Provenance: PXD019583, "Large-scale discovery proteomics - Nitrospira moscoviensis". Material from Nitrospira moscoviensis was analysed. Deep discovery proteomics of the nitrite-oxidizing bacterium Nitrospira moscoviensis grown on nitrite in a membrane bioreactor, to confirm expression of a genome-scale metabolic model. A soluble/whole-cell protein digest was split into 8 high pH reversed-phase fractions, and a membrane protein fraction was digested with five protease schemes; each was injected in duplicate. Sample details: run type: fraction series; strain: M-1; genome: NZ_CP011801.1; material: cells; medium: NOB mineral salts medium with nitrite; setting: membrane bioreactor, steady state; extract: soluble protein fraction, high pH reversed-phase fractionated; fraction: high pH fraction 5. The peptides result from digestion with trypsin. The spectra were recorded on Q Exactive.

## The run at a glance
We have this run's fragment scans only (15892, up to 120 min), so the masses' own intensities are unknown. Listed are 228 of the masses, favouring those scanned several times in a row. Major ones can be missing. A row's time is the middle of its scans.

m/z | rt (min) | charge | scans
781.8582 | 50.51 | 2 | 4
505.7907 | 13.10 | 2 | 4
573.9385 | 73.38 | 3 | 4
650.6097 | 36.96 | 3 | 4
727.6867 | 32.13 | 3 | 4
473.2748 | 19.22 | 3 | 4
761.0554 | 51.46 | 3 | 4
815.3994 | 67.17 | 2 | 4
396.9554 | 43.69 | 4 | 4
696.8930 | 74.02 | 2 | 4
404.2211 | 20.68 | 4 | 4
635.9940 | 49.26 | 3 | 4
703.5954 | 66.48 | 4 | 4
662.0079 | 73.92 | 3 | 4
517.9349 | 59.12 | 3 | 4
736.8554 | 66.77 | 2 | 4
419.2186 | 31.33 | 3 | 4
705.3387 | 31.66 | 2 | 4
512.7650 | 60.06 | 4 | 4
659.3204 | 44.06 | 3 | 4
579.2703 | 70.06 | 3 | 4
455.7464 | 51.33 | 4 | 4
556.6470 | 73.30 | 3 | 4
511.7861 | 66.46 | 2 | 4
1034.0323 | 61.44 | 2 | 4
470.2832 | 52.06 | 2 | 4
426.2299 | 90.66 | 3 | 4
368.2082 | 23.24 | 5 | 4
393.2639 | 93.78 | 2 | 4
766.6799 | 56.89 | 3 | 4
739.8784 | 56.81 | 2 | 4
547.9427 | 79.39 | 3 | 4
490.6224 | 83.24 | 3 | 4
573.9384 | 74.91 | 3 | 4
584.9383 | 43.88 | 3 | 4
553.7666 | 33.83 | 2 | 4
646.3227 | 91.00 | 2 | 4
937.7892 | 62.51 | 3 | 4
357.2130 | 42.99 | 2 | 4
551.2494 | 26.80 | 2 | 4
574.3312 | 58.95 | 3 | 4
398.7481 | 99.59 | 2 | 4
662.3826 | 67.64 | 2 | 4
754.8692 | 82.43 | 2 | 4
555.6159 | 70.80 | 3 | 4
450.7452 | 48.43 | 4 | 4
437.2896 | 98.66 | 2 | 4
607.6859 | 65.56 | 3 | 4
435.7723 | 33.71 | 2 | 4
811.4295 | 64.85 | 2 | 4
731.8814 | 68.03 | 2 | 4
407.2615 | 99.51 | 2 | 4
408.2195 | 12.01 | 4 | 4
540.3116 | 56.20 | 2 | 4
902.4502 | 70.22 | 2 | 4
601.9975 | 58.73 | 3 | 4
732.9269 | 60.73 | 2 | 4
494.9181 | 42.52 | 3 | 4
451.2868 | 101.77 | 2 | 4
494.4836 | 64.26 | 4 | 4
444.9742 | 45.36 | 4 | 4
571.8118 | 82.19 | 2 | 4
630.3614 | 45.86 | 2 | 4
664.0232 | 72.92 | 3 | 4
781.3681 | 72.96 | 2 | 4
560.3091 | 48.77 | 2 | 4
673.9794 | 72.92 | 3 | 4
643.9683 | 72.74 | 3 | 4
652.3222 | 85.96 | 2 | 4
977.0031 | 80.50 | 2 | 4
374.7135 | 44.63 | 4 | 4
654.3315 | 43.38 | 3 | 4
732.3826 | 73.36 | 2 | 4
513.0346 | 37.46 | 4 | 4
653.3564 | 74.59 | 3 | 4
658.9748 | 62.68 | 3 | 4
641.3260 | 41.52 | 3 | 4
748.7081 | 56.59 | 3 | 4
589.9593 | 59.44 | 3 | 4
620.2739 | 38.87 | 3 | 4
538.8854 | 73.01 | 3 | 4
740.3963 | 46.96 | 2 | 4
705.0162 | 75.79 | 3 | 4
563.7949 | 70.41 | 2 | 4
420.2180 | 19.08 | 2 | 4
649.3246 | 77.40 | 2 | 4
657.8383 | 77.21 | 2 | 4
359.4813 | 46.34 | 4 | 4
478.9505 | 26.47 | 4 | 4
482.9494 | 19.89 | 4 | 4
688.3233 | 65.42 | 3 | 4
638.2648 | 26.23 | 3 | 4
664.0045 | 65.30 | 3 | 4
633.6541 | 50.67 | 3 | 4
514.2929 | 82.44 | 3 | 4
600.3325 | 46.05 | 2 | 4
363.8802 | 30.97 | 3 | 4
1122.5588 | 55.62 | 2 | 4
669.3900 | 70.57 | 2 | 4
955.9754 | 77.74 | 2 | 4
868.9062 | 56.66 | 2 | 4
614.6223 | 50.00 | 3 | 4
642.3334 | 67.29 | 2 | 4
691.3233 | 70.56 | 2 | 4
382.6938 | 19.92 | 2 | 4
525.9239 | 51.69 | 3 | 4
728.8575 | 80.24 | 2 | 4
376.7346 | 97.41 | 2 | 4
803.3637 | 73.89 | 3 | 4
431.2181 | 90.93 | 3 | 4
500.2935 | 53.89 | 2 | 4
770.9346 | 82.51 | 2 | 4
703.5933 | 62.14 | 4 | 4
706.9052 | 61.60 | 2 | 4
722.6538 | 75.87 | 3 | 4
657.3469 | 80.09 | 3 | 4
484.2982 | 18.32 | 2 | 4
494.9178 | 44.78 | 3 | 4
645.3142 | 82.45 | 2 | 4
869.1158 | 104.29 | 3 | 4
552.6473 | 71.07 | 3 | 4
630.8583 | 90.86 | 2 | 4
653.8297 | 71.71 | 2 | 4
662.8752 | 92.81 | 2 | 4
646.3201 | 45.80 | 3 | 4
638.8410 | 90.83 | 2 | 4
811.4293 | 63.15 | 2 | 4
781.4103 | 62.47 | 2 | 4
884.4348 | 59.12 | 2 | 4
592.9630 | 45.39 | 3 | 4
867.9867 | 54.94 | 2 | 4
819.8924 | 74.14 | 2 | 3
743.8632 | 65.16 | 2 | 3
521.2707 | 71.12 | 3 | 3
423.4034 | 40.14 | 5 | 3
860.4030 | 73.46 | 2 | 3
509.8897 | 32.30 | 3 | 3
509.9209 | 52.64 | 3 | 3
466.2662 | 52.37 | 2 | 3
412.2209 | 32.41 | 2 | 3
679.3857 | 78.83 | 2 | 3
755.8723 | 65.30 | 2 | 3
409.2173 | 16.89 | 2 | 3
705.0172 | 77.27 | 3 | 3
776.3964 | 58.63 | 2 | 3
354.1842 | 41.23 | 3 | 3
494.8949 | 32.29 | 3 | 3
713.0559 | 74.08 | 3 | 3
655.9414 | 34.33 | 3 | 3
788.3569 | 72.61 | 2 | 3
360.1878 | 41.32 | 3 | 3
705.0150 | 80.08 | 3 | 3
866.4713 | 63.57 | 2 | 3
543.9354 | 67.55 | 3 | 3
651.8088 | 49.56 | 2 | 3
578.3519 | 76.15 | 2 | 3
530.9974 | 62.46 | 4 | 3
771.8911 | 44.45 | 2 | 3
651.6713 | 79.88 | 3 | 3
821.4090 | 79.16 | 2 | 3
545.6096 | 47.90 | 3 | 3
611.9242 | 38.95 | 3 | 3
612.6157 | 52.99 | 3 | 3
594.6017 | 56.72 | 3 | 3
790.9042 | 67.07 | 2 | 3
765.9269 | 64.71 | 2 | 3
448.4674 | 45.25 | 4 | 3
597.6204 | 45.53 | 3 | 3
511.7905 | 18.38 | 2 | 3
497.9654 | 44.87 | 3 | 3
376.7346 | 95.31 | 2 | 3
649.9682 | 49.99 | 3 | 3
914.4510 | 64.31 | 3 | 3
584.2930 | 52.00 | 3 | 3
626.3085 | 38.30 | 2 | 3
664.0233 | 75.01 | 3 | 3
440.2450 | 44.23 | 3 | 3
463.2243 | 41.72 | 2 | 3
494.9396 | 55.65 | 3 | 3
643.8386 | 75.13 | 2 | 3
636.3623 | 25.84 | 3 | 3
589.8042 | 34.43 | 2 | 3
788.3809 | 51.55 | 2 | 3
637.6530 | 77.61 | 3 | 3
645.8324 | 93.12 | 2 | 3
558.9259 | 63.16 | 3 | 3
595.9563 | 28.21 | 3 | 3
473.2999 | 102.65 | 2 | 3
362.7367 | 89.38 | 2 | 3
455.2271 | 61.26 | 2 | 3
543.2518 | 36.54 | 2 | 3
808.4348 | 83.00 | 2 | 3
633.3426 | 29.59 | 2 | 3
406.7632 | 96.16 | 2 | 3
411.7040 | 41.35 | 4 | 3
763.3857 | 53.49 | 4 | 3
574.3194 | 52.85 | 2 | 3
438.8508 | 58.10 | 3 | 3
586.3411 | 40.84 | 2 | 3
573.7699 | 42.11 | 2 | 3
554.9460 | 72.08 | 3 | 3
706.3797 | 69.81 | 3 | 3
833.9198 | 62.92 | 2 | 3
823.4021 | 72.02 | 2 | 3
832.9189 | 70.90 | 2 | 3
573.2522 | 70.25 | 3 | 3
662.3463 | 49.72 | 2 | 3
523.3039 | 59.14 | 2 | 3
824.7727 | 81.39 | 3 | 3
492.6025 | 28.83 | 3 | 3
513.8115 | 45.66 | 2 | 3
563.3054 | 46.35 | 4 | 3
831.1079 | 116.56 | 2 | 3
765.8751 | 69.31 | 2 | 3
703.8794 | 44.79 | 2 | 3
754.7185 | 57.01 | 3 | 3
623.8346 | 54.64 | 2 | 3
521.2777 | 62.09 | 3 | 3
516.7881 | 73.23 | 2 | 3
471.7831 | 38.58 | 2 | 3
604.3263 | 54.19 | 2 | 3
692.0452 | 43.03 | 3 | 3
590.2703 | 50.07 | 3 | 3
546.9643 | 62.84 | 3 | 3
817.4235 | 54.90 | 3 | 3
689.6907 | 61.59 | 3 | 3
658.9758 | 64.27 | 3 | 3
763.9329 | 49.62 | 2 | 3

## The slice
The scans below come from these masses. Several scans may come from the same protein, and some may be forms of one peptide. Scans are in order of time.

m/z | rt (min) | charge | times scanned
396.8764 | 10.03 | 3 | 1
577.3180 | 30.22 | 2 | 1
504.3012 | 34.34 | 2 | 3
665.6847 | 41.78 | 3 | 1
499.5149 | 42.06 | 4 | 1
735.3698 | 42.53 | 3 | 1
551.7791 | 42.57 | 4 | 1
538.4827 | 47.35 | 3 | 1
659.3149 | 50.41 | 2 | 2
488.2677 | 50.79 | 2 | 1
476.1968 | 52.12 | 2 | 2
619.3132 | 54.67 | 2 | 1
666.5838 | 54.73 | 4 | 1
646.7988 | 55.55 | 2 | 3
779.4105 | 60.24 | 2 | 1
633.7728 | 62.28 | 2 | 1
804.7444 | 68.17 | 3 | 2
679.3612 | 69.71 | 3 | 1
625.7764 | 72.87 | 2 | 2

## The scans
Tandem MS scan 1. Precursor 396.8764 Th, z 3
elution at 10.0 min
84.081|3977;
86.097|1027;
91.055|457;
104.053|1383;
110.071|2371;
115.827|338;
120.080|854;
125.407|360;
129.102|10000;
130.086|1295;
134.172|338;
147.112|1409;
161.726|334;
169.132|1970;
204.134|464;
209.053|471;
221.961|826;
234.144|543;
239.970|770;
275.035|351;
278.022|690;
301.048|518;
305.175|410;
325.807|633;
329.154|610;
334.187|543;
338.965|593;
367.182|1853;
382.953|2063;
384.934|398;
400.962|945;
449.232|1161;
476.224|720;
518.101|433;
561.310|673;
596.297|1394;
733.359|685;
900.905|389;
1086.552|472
What each peak is: y1+ +K at 147.112; y2+ +S at 234.144; y5+ +AGS at 449.232; y6+ +F at 596.297; y7+ +H at 733.359; y7++ at 367.182; y1-H2O+ at 129.102; y1-NH3+ at 130.086; internal-PVH at 334.187; immonium K-NH3 at 84.081; immonium M at 104.053; immonium H at 110.071; immonium F at 120.080
Putative peptide: MKPVHFAGSSK, 0.99
From: Phage-related protein (NITMOv2_4365, A0A0K2GIH4)

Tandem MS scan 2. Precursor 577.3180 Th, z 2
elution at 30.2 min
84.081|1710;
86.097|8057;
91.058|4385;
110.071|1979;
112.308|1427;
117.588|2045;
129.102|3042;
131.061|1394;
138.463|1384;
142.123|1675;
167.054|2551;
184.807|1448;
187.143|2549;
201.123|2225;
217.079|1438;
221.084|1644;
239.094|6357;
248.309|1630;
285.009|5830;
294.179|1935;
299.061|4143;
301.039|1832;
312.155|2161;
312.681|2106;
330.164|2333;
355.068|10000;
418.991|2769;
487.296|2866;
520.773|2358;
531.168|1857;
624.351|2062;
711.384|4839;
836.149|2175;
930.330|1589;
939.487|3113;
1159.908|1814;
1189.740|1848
What each peak is: y4+ at 487.296; y5+ +H at 624.351; y5++ at 312.681; y6+ +S at 711.384; y8+ +DI at 939.487; y9++ +T at 520.773; b3+ +LTD at 330.164; b3-H2O+ at 312.155; a2+ at 187.143; immonium L/I at 86.097; immonium H at 110.071
Putative peptide: LTDISHAIQR, 0.99
From: Methionine aminopeptidase (map, A0A0K2G9K7)

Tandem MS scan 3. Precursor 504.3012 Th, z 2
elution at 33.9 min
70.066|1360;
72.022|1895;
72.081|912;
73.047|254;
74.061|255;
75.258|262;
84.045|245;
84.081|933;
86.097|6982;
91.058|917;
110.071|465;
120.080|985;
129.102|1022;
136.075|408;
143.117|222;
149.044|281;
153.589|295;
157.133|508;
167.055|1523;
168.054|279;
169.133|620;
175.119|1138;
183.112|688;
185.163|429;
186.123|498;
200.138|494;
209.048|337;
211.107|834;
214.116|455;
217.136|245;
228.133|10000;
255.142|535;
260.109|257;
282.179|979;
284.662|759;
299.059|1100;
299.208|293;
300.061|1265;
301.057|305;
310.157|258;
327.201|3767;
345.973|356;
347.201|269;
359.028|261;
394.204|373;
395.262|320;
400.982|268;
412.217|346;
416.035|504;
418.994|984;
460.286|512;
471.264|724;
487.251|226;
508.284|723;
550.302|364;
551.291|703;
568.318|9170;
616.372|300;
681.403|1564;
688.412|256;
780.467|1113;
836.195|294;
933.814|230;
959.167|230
What each peak is: y1+ +R at 175.119; y4+ +PAQ at 471.264; y5+ +P at 568.318; y5++ at 284.662; y6+ +L at 681.403; y7+ +V at 780.467; b2+ +LN at 228.133; b3+ +V at 327.201; y5-NH3+ at 551.291; b2-NH3+ at 211.107; a2+ at 200.138; a3+ at 299.208; internal-NV-CO at 186.123; internal-NV at 214.116; internal-PPAQ at 394.204; immonium P at 70.066; immonium V at 72.081; immonium Q-NH3 at 84.045; immonium L/I at 86.097
Putative peptide: LNVLPPAQR, 0.99
From: Nucleotidyl transferase AbiEii/AbiGii toxin family protein (NITMOv2_4336, A0A0K2GJ99)

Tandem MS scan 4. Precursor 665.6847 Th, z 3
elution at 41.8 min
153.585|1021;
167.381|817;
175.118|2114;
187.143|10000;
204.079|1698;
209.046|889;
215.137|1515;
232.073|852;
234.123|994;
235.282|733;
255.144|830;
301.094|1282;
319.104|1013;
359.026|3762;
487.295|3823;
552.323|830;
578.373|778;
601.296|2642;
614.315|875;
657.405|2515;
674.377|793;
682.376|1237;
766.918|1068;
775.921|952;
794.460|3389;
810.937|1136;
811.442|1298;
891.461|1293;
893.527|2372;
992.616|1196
What each peak is: y1+ +R at 175.118; y4+ +PSK at 487.295; y6+ +GI at 657.405; y7+ +H at 794.460; y8+ +V at 893.527; y12++ at 682.376; y15++ +ASV at 810.937; b2+ +TL at 215.137; y10-NH3++ at 552.323; y14-NH3++ at 766.918; a2+ at 187.143; internal-C[+57.0215]A-CO at 204.079; internal-C[+57.0215]A at 232.073; internal-C[+57.0215]AS-H2O at 301.094; internal-C[+57.0215]AS at 319.104; y15++ M+1 at 811.442
Putative peptide: TLC[+57.0215]ASVNEQVVHGIPSKR, 0.99
From: Methionine aminopeptidase (map, A0A0K2G9K7)

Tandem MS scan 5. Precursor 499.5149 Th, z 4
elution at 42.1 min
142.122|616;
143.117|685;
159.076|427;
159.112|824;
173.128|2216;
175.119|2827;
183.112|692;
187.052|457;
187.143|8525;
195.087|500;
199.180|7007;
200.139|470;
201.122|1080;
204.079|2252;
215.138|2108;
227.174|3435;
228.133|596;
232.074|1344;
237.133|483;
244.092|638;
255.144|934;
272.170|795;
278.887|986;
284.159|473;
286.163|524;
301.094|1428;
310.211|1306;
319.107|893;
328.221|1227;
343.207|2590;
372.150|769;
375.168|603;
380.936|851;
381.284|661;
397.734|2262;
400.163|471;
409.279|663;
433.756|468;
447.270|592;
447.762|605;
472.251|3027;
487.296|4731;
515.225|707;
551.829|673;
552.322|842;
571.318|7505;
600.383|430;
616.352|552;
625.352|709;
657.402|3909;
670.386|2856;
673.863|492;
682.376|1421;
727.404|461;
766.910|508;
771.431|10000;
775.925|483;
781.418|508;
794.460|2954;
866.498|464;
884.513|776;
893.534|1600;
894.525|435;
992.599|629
The same neutral mass as scan 4, in a different charge state and at about the same time. Shared peaks include that scan's b2+, y1+, y4+, y6+, y7+, y8+ and y12++.
What each peak is: y1+ +R at 175.119; y4+ +PSK at 487.296; y5+ +I at 600.383; y6+ +G at 657.402; y7+ +H at 794.460; y7++ at 397.734; y8+ +V at 893.534; y8++ at 447.270; y9+ +V at 992.599; y11++ +EQ at 625.352; y12++ +N at 682.376; b2+ +TL at 215.138; b3+ +C[+57.0215] at 375.168; y10-H2O++ at 551.829; y10-NH3++ at 552.322; y11-H2O++ at 616.352; y12-NH3++ at 673.863; y14-NH3++ at 766.910; b5-H2O+ at 515.225; a2+ at 187.143; internal-C[+57.0215]AS-H2O at 301.094; internal-C[+57.0215]AS at 319.107; internal-NEQ at 372.150
Putative peptide: TLC[+57.0215]ASVNEQVVHGIPSKR, 0.99
From: Methionine aminopeptidase (map, A0A0K2G9K7)
Probable co-eluting peptide: LLTVVEAPR, 2+, precursor 499.30. Ions: b2+ at 227.174; y2+ at 272.170; b3+ at 328.221; y3+ at 343.207; y4+ at 472.251; y5+ at 571.318; y6+ at 670.386; y7+ at 771.431; y8+ at 884.513

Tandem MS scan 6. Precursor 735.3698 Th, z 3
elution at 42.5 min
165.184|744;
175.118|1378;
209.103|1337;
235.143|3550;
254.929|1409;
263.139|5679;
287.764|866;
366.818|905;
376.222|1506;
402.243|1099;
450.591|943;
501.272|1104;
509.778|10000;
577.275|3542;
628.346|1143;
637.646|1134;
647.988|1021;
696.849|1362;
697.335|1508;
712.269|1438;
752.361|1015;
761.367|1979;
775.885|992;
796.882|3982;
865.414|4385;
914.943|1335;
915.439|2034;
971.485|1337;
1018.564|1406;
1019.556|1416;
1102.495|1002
What each peak is: y1+ +R at 175.118; y4+ +LGG at 402.243; y6+ +PE at 628.346; y9+ +HPR at 1018.564; y9++ at 509.778; y13++ at 696.849; y14++ +E at 761.367; y15++ +A at 796.882; y16++ +H at 865.414; y17++ +V at 914.943; y18++ +I at 971.485; b2+ +YV at 263.139; b3+ +I at 376.222; y9-NH3++ at 501.272; y14-H2O++ at 752.361; a2+ at 235.143; internal-HA at 209.103; y17++ M+1 at 915.439
Putative peptide: YVIVHAEGMADHPRPELGGR, 0.99
From: Putative 2,3-bisphosphoglycerate-independent phosphoglycerate mutase (apgM, A0A0K2GIS0)

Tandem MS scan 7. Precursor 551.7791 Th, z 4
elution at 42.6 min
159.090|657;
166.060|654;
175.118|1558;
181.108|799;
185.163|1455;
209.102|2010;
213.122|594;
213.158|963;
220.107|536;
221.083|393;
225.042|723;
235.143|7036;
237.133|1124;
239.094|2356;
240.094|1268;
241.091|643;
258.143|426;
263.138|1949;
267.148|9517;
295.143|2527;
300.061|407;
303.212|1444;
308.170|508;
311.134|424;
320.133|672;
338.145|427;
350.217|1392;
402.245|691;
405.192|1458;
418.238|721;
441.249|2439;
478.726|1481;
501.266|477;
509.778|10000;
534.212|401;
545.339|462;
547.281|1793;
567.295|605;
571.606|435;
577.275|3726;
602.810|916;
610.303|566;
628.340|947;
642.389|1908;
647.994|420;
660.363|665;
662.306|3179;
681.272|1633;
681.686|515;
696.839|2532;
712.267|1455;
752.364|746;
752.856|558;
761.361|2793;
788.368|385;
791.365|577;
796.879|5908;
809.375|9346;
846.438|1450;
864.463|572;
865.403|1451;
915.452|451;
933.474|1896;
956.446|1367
The same neutral mass as scan 6, at another charge and at about the same time. Shared peaks include scan 6's y1+, y4+, y6+, y9++, y13++, y14++, y15++ and y16++.
What each peak is: y1+ +R at 175.118; y4+ +LGG at 402.245; y6+ +PE at 628.340; y8++ +PR at 441.249; y9++ +H at 509.778; y10++ +D at 567.295; y11++ +A at 602.810; y13++ +GM at 696.839; y14++ +E at 761.361; y15++ +A at 796.879; y16++ +H at 865.403; y16+++ at 577.275; y17+++ +V at 610.303; y18+++ +I at 647.994; b2+ +YV at 263.138; b12++ at 662.306; y8-NH3+ at 864.463; y9-NH3++ at 501.266; y15-NH3++ at 788.368; a2+ at 235.143; prec-H2O++++ at 547.281; internal-HA-CO at 181.108; internal-VI-CO at 185.163; internal-HA at 209.102; internal-VI at 213.158; internal-VH at 237.133; internal-VHA at 308.170; internal-HAE-H2O at 320.133; internal-HAE at 338.145; internal-IVH at 350.217
Putative peptide: YVIVHAEGMADHPRPELGGR, 0.99
From: Putative 2,3-bisphosphoglycerate-independent phosphoglycerate mutase (apgM, A0A0K2GIS0)

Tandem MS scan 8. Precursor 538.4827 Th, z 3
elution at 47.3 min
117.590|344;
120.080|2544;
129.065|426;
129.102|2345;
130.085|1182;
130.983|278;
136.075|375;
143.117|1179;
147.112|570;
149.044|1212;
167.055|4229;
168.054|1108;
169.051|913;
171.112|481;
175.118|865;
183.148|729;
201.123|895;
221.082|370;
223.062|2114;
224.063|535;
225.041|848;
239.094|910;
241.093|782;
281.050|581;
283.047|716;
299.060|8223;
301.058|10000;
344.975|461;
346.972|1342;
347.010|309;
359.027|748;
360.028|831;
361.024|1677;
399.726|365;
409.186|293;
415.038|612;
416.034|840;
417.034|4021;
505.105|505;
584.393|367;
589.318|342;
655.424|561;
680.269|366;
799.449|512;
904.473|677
What each peak is: no assignments
Putative peptide: unidentified

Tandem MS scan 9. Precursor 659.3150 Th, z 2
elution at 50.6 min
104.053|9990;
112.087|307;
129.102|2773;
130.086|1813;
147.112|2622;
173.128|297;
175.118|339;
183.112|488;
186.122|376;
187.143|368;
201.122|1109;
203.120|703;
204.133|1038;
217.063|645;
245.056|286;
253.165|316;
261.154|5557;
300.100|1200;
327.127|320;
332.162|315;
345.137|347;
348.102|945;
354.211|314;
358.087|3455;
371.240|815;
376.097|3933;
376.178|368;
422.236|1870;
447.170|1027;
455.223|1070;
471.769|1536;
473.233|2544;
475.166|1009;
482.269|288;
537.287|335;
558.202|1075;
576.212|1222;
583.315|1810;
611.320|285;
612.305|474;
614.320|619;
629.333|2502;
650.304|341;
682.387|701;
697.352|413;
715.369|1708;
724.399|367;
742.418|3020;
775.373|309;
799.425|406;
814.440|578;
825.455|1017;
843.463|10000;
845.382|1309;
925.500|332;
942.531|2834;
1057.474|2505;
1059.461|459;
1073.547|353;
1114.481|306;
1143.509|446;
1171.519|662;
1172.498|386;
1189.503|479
What each peak is: y1+ +K at 147.112; y2+ +G at 204.133; y3+ +G at 261.154; y4+ +D at 376.178; y5+ +P at 473.233; y6+ +R at 629.333; y7+ +L at 742.418; y8+ +T at 843.463; y8++ at 422.236; y9+ +V at 942.531; y9++ at 471.769; y10++ +M at 537.287; b2+ +C[+39.9949]T at 245.056; b3+ +M at 376.097; b4+ +V at 475.166; b5+ +T at 576.212; b9+ at 1057.474; b11+ +GG at 1171.519; y1-H2O+ at 129.102; y1-NH3+ at 130.086; y2-H2O+ at 186.122; y5-H2O+ at 455.223; y6-H2O+ at 611.320; y6-NH3+ at 612.305; y7-H2O+ at 724.399; y8-H2O+ at 825.455; y9-NH3+ at 925.500; b3-H2O+ at 358.087; b5-H2O+ at 558.202; a2+ at 217.063; a3+ at 348.102; a4+ at 447.170; prec-H2O++ at 650.304; internal-VT-CO at 173.128; internal-VT-H2O at 183.112; internal-VT at 201.122; internal-PDGG at 327.127; internal-TMV at 332.162; internal-TLR at 371.240; internal-LRPD at 482.269; immonium M at 104.053; immonium R-NH3 at 112.087
Putative peptide: C[+39.9949]TMVTLRPDGGK, 0.75
From: Putative 2,3-bisphosphoglycerate-independent phosphoglycerate mutase (apgM, A0A0K2GIS0), if the peptide is right

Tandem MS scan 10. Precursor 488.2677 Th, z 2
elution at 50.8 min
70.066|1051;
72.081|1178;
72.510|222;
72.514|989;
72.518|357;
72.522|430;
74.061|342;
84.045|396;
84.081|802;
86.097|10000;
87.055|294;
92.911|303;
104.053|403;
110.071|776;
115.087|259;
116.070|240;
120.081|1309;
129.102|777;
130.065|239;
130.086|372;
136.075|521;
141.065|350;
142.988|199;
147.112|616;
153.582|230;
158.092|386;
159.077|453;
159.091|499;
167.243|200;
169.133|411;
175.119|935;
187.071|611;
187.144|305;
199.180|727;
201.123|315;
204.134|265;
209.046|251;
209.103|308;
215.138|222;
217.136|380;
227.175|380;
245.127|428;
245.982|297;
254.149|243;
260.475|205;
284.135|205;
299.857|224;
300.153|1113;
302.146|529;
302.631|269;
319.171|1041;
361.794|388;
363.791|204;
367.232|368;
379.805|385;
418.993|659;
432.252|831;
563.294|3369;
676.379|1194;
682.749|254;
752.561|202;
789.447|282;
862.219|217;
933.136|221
What each peak is: y1+ +R at 175.119; y3+ +GS at 319.171; y4+ +L at 432.252; y5+ +M at 563.294; y6+ +I at 676.379; b2+ +AD at 187.071; b3+ +L at 300.153; y1-NH3+ at 158.092; y3-NH3+ at 302.146; a2+ at 159.077; internal-LI-CO at 199.180; internal-LI at 227.175; immonium L/I at 86.097; immonium M at 104.053
Putative peptide: ADLIMLGSR, 0.99
From: Putative Universal stress protein (NITMOv2_3861, A0A0K2GH07)

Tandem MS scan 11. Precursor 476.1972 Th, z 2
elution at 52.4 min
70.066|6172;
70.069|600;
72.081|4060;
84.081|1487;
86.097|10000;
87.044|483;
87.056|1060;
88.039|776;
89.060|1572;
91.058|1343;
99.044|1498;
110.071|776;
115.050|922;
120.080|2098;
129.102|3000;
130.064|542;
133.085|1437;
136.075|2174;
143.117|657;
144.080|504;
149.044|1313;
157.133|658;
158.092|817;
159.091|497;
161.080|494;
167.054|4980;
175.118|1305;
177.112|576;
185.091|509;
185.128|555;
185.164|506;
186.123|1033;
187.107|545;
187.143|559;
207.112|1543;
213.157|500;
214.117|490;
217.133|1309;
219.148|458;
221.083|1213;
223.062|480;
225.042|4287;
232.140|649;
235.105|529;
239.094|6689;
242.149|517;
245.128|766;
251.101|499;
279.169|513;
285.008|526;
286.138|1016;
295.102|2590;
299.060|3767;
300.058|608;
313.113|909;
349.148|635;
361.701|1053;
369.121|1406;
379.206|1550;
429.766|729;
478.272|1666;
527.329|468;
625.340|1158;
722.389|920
What each peak is: no assignments
Putative peptide: unidentified

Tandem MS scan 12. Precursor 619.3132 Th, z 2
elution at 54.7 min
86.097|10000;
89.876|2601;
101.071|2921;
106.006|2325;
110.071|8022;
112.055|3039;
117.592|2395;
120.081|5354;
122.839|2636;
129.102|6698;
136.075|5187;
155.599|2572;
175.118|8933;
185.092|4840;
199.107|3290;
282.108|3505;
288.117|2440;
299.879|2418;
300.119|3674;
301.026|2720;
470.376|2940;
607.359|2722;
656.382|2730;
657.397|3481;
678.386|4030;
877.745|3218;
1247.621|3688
What each peak is: y1+ +R at 175.118; y5+ at 607.359; y6+ +A at 678.386; b3+ +DPS at 300.119; b3-H2O+ at 282.108; a2+ at 185.092; immonium L/I at 86.097; immonium Y at 136.075
Putative peptide: DPSLM[+15.9949]AGVLYR, 0.90
From: Putative anti-sigma regulatory factor, serine/threonine protein kinase (NITMOv2_2684, A0A0K2GDR4)

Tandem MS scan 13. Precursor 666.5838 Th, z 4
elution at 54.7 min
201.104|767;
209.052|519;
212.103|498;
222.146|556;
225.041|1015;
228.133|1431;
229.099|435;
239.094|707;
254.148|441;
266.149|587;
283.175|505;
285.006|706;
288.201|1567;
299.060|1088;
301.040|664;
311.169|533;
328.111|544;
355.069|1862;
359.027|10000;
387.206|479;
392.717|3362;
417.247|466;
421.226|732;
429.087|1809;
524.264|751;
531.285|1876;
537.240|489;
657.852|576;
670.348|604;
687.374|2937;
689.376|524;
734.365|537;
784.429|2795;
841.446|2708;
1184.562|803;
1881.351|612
What each peak is: y2+ +IR at 288.201; y3+ +E at 417.247; y4+ +N at 531.285; y4++ at 266.149; y6+ +GV at 687.374; y7+ +P at 784.429; y7++ at 392.717; y8+ +G at 841.446; y8++ at 421.226; b2+ +VQ at 228.133; b6+ at 670.348; internal-PM-CO at 201.104; internal-GPG at 212.103; internal-PM at 229.099; internal-VGP at 254.148; internal-VGPG at 311.169; internal-PDD at 328.111
Putative peptide: VQQGKEPDDWKPMPSVGPGVNEIR, 0.90
From: Phage-related protein (NITMOv2_4365, A0A0K2GIH4)

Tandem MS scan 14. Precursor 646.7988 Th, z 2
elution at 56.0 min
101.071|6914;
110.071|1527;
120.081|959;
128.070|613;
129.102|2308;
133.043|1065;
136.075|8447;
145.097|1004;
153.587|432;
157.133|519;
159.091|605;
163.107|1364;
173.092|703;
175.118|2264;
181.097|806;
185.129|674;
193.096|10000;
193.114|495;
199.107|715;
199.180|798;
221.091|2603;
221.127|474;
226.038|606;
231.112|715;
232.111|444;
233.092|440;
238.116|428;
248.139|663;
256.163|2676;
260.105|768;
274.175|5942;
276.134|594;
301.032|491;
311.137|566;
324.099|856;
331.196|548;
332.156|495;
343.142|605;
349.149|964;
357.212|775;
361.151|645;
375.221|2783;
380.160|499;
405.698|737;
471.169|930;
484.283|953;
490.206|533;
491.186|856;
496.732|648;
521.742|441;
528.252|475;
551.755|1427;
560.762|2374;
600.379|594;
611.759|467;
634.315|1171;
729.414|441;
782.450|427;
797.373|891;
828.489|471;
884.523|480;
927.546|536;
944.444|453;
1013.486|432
What each peak is: no assignments
Putative peptide: none found

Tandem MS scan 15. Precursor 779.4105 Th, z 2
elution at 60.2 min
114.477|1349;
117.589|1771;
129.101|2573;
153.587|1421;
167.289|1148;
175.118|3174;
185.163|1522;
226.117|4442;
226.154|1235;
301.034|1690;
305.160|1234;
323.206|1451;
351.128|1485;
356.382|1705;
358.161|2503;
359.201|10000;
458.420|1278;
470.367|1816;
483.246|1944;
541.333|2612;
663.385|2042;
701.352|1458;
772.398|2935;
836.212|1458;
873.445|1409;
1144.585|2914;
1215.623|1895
What each peak is: y1+ +R at 175.118; y3+ +PS at 359.201; y7+ at 701.352; y12+ at 1144.585; y13+ +A at 1215.623; b3-H2O+ at 226.117
Putative peptide: ATAVASALTAAGVDPSR, 0.90
From: Inner membrane lipoprotein YiaD (yiaD, A0A0K2GAD1)

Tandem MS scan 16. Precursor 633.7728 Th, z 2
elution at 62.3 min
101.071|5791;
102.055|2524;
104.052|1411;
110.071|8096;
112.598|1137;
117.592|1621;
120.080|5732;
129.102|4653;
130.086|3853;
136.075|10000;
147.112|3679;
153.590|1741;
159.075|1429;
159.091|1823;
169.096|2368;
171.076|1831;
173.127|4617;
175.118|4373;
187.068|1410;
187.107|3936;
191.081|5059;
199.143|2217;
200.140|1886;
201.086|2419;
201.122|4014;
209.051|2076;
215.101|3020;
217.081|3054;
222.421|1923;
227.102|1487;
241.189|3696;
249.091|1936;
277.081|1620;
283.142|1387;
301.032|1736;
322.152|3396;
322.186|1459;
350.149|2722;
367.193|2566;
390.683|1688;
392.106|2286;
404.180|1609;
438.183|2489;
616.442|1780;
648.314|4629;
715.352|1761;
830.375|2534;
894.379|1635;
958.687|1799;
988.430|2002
What each peak is: y1+ +R at 175.118; y2+ +F at 322.186; y6+ at 894.379; b2+ +VD at 215.101; y5-CH4SO+ at 715.352; a2+ at 187.107; immonium M at 104.052; immonium F at 120.080; immonium Y at 136.075
Putative peptide: VDGTDFYM[+15.9949]FR, 0.90
From: DUF4331 domain-containing protein (NITMOv2_0564, A0A0K2G7U3)

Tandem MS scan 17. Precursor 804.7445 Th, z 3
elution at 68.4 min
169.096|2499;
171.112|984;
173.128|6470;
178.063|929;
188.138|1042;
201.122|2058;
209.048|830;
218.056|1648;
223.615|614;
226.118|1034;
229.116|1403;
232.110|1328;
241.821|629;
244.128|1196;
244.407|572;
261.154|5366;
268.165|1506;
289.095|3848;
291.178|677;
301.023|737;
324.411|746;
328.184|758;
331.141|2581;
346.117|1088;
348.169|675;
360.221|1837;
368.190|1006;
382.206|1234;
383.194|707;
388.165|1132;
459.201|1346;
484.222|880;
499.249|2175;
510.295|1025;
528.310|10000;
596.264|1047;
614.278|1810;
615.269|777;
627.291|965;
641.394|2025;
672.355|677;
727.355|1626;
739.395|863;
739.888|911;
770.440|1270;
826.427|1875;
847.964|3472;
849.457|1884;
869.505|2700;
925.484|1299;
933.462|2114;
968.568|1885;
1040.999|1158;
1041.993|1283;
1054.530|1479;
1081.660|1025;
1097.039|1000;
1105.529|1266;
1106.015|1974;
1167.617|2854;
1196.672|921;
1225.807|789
What each peak is: y2+ +NK at 261.154; y3+ +V at 360.221; y5+ +PA at 528.310; y6+ +I at 641.394; y7+ +E at 770.440; y8+ +V at 869.505; y9+ +V at 968.568; y10+ +I at 1081.660; y11+ +D at 1196.672; y16++ at 847.964; b2+ +LG at 171.112; b3+ +C[+57.0215] at 331.141; b4+ +Q at 459.201; y2-NH3+ at 244.128; internal-PAV at 268.165; internal-DIV at 328.184; internal-GC[+57.0215]Q at 346.117; internal-PAVN at 382.206; internal-QC[+57.0215]V at 388.165; internal-PN[+0.9840]GTK at 499.249; internal-PN[+0.9840]GTKD at 614.278
Putative peptide: LGC[+57.0215]QC[+57.0215]VPN[+0.9840]GTKDIVVEIPAVNK, 0.90
From: 2Fe-2S ferredoxin (fdxB, A0A0K2GI98)

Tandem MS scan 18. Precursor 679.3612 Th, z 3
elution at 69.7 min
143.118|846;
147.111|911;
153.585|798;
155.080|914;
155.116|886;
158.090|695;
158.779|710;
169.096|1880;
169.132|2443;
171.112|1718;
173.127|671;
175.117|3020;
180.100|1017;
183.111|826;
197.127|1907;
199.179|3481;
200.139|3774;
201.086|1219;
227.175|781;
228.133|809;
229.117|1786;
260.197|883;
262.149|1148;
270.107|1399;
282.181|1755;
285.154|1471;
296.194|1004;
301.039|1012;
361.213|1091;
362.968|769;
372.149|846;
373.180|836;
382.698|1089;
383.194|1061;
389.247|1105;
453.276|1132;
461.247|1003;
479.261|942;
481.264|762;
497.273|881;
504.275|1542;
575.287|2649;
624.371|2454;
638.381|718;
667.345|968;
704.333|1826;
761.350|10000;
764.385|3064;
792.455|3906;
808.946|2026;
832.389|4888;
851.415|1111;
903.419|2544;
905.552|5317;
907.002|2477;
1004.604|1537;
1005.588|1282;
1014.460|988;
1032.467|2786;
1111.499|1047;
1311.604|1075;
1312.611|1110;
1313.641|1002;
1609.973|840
What each peak is: y1+ +R at 175.117; y2+ +S at 262.149; y4+ +AQ at 461.247; y5+ +N at 575.287; y6+ +E at 704.333; y7+ +G at 761.350; y8+ +A at 832.389; y9+ +A at 903.419; y10+ +E at 1032.467; b6+ at 624.371; b7++ +P at 361.213; b8+ +A at 792.455; b9+ +L at 905.552; b9++ at 453.276; b10+ +V at 1004.604; b13++ +EAA at 638.381; y1-NH3+ at 158.090; y3-NH3+ at 373.180; y10-H2O+ at 1014.460; internal-GP at 155.080; internal-PA at 169.096; internal-EA at 201.086; internal-ID at 229.117; internal-DGP at 270.107; internal-LPA at 282.181; internal-AGEN at 372.149; internal-IDGP at 383.194
Putative peptide: KIDGPLPALVEAAGENAQSR, 0.99
From: DNA 3'-5' helicase (NITMOv2_1186, A0A0K2G9J8)

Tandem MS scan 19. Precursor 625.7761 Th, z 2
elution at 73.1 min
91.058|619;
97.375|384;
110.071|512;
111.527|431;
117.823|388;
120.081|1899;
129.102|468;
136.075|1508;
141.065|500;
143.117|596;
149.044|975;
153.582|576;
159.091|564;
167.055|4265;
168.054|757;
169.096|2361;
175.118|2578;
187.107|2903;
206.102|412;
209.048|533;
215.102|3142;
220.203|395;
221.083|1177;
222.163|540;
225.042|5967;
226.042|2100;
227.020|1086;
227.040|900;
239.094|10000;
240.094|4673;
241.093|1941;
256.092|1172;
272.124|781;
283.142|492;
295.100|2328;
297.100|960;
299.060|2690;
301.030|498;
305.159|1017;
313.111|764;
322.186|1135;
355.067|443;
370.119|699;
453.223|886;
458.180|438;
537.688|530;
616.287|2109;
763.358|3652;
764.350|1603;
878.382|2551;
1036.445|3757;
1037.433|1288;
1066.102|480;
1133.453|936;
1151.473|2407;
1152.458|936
Compared with scan 16, this peptide measures about 15.99 Da lighter. The peaks in common include scan 16's b2+, y1+ and y2+. Moved by the same mass: scan 16's y6+ to 878.382.
What each peak is: y1+ +R at 175.118; y2+ +F at 322.186; y3+ +M at 453.223; y4+ +Y at 616.287; y5+ +F at 763.358; y6+ +D at 878.382; y8+ +GT at 1036.445; y9+ +D at 1151.473; b2+ +VD at 215.102; b3+ +G at 272.124; y2-NH3+ at 305.159; y9-H2O+ at 1133.453; a2+ at 187.107; immonium F at 120.081; immonium Y at 136.075
Putative peptide: VDGTDFYMFR, 0.99
From: DUF4331 domain-containing protein (NITMOv2_0564, A0A0K2G7U3)

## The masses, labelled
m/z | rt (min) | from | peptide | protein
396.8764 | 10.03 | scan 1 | MKPVHFAGSSK | Phage-related protein (A0A0K2GIH4)
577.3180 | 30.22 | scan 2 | LTDISHAIQR | map
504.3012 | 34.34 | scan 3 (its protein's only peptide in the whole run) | LNVLPPAQR | Nucleotidyl transferase AbiEii/AbiGii toxin family protein (A0A0K2GJ99) (rests on one peptide)
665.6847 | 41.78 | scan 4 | TLC[+57.0215]ASVNEQVVHGIPSKR | map
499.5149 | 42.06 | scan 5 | TLC[+57.0215]ASVNEQVVHGIPSKR | map
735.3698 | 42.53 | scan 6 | YVIVHAEGMADHPRPELGGR | apgM
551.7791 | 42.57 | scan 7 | YVIVHAEGMADHPRPELGGR | apgM
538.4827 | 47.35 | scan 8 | unknown | -
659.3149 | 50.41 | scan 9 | C[+39.9949]TMVTLRPDGGK (uncertain) | apgM, if the peptide is right
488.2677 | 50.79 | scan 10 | ADLIMLGSR | Putative Universal stress protein (A0A0K2GH07)
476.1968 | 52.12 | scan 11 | unknown | -
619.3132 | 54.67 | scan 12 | DPSLM[+15.9949]AGVLYR | Putative anti-sigma regulatory factor, serine/threonine protein kinase (A0A0K2GDR4)
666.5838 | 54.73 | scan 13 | VQQGKEPDDWKPMPSVGPGVNEIR | Phage-related protein (A0A0K2GIH4)
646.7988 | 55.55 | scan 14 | unknown | -
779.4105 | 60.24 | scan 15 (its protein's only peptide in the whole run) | ATAVASALTAAGVDPSR | yiaD (rests on one peptide)
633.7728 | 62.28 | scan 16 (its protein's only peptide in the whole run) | VDGTDFYM[+15.9949]FR | DUF4331 domain-containing protein (A0A0K2G7U3) (rests on one peptide)
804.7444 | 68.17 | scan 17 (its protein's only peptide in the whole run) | LGC[+57.0215]QC[+57.0215]VPN[+0.9840]GTKDIVVEIPAVNK | fdxB (rests on one peptide)
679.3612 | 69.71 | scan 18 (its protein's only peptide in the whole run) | KIDGPLPALVEAAGENAQSR | DNA 3'-5' helicase (A0A0K2G9J8) (rests on one peptide)
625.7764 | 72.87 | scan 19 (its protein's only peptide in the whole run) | VDGTDFYMFR | DUF4331 domain-containing protein (A0A0K2G7U3) (rests on one peptide)

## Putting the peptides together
- Scans 1 and 13: 2 peptides of Phage-related protein (NITMOv2_4365, A0A0K2GIH4). These scans cover residues 1-11 and 32-55 of its 112 residues.
- Scans 2, 4 and 5: 2 peptides of Methionine aminopeptidase (map, A0A0K2G9K7). These scans cover residues 66-83 and 143-152 of its 254 residues.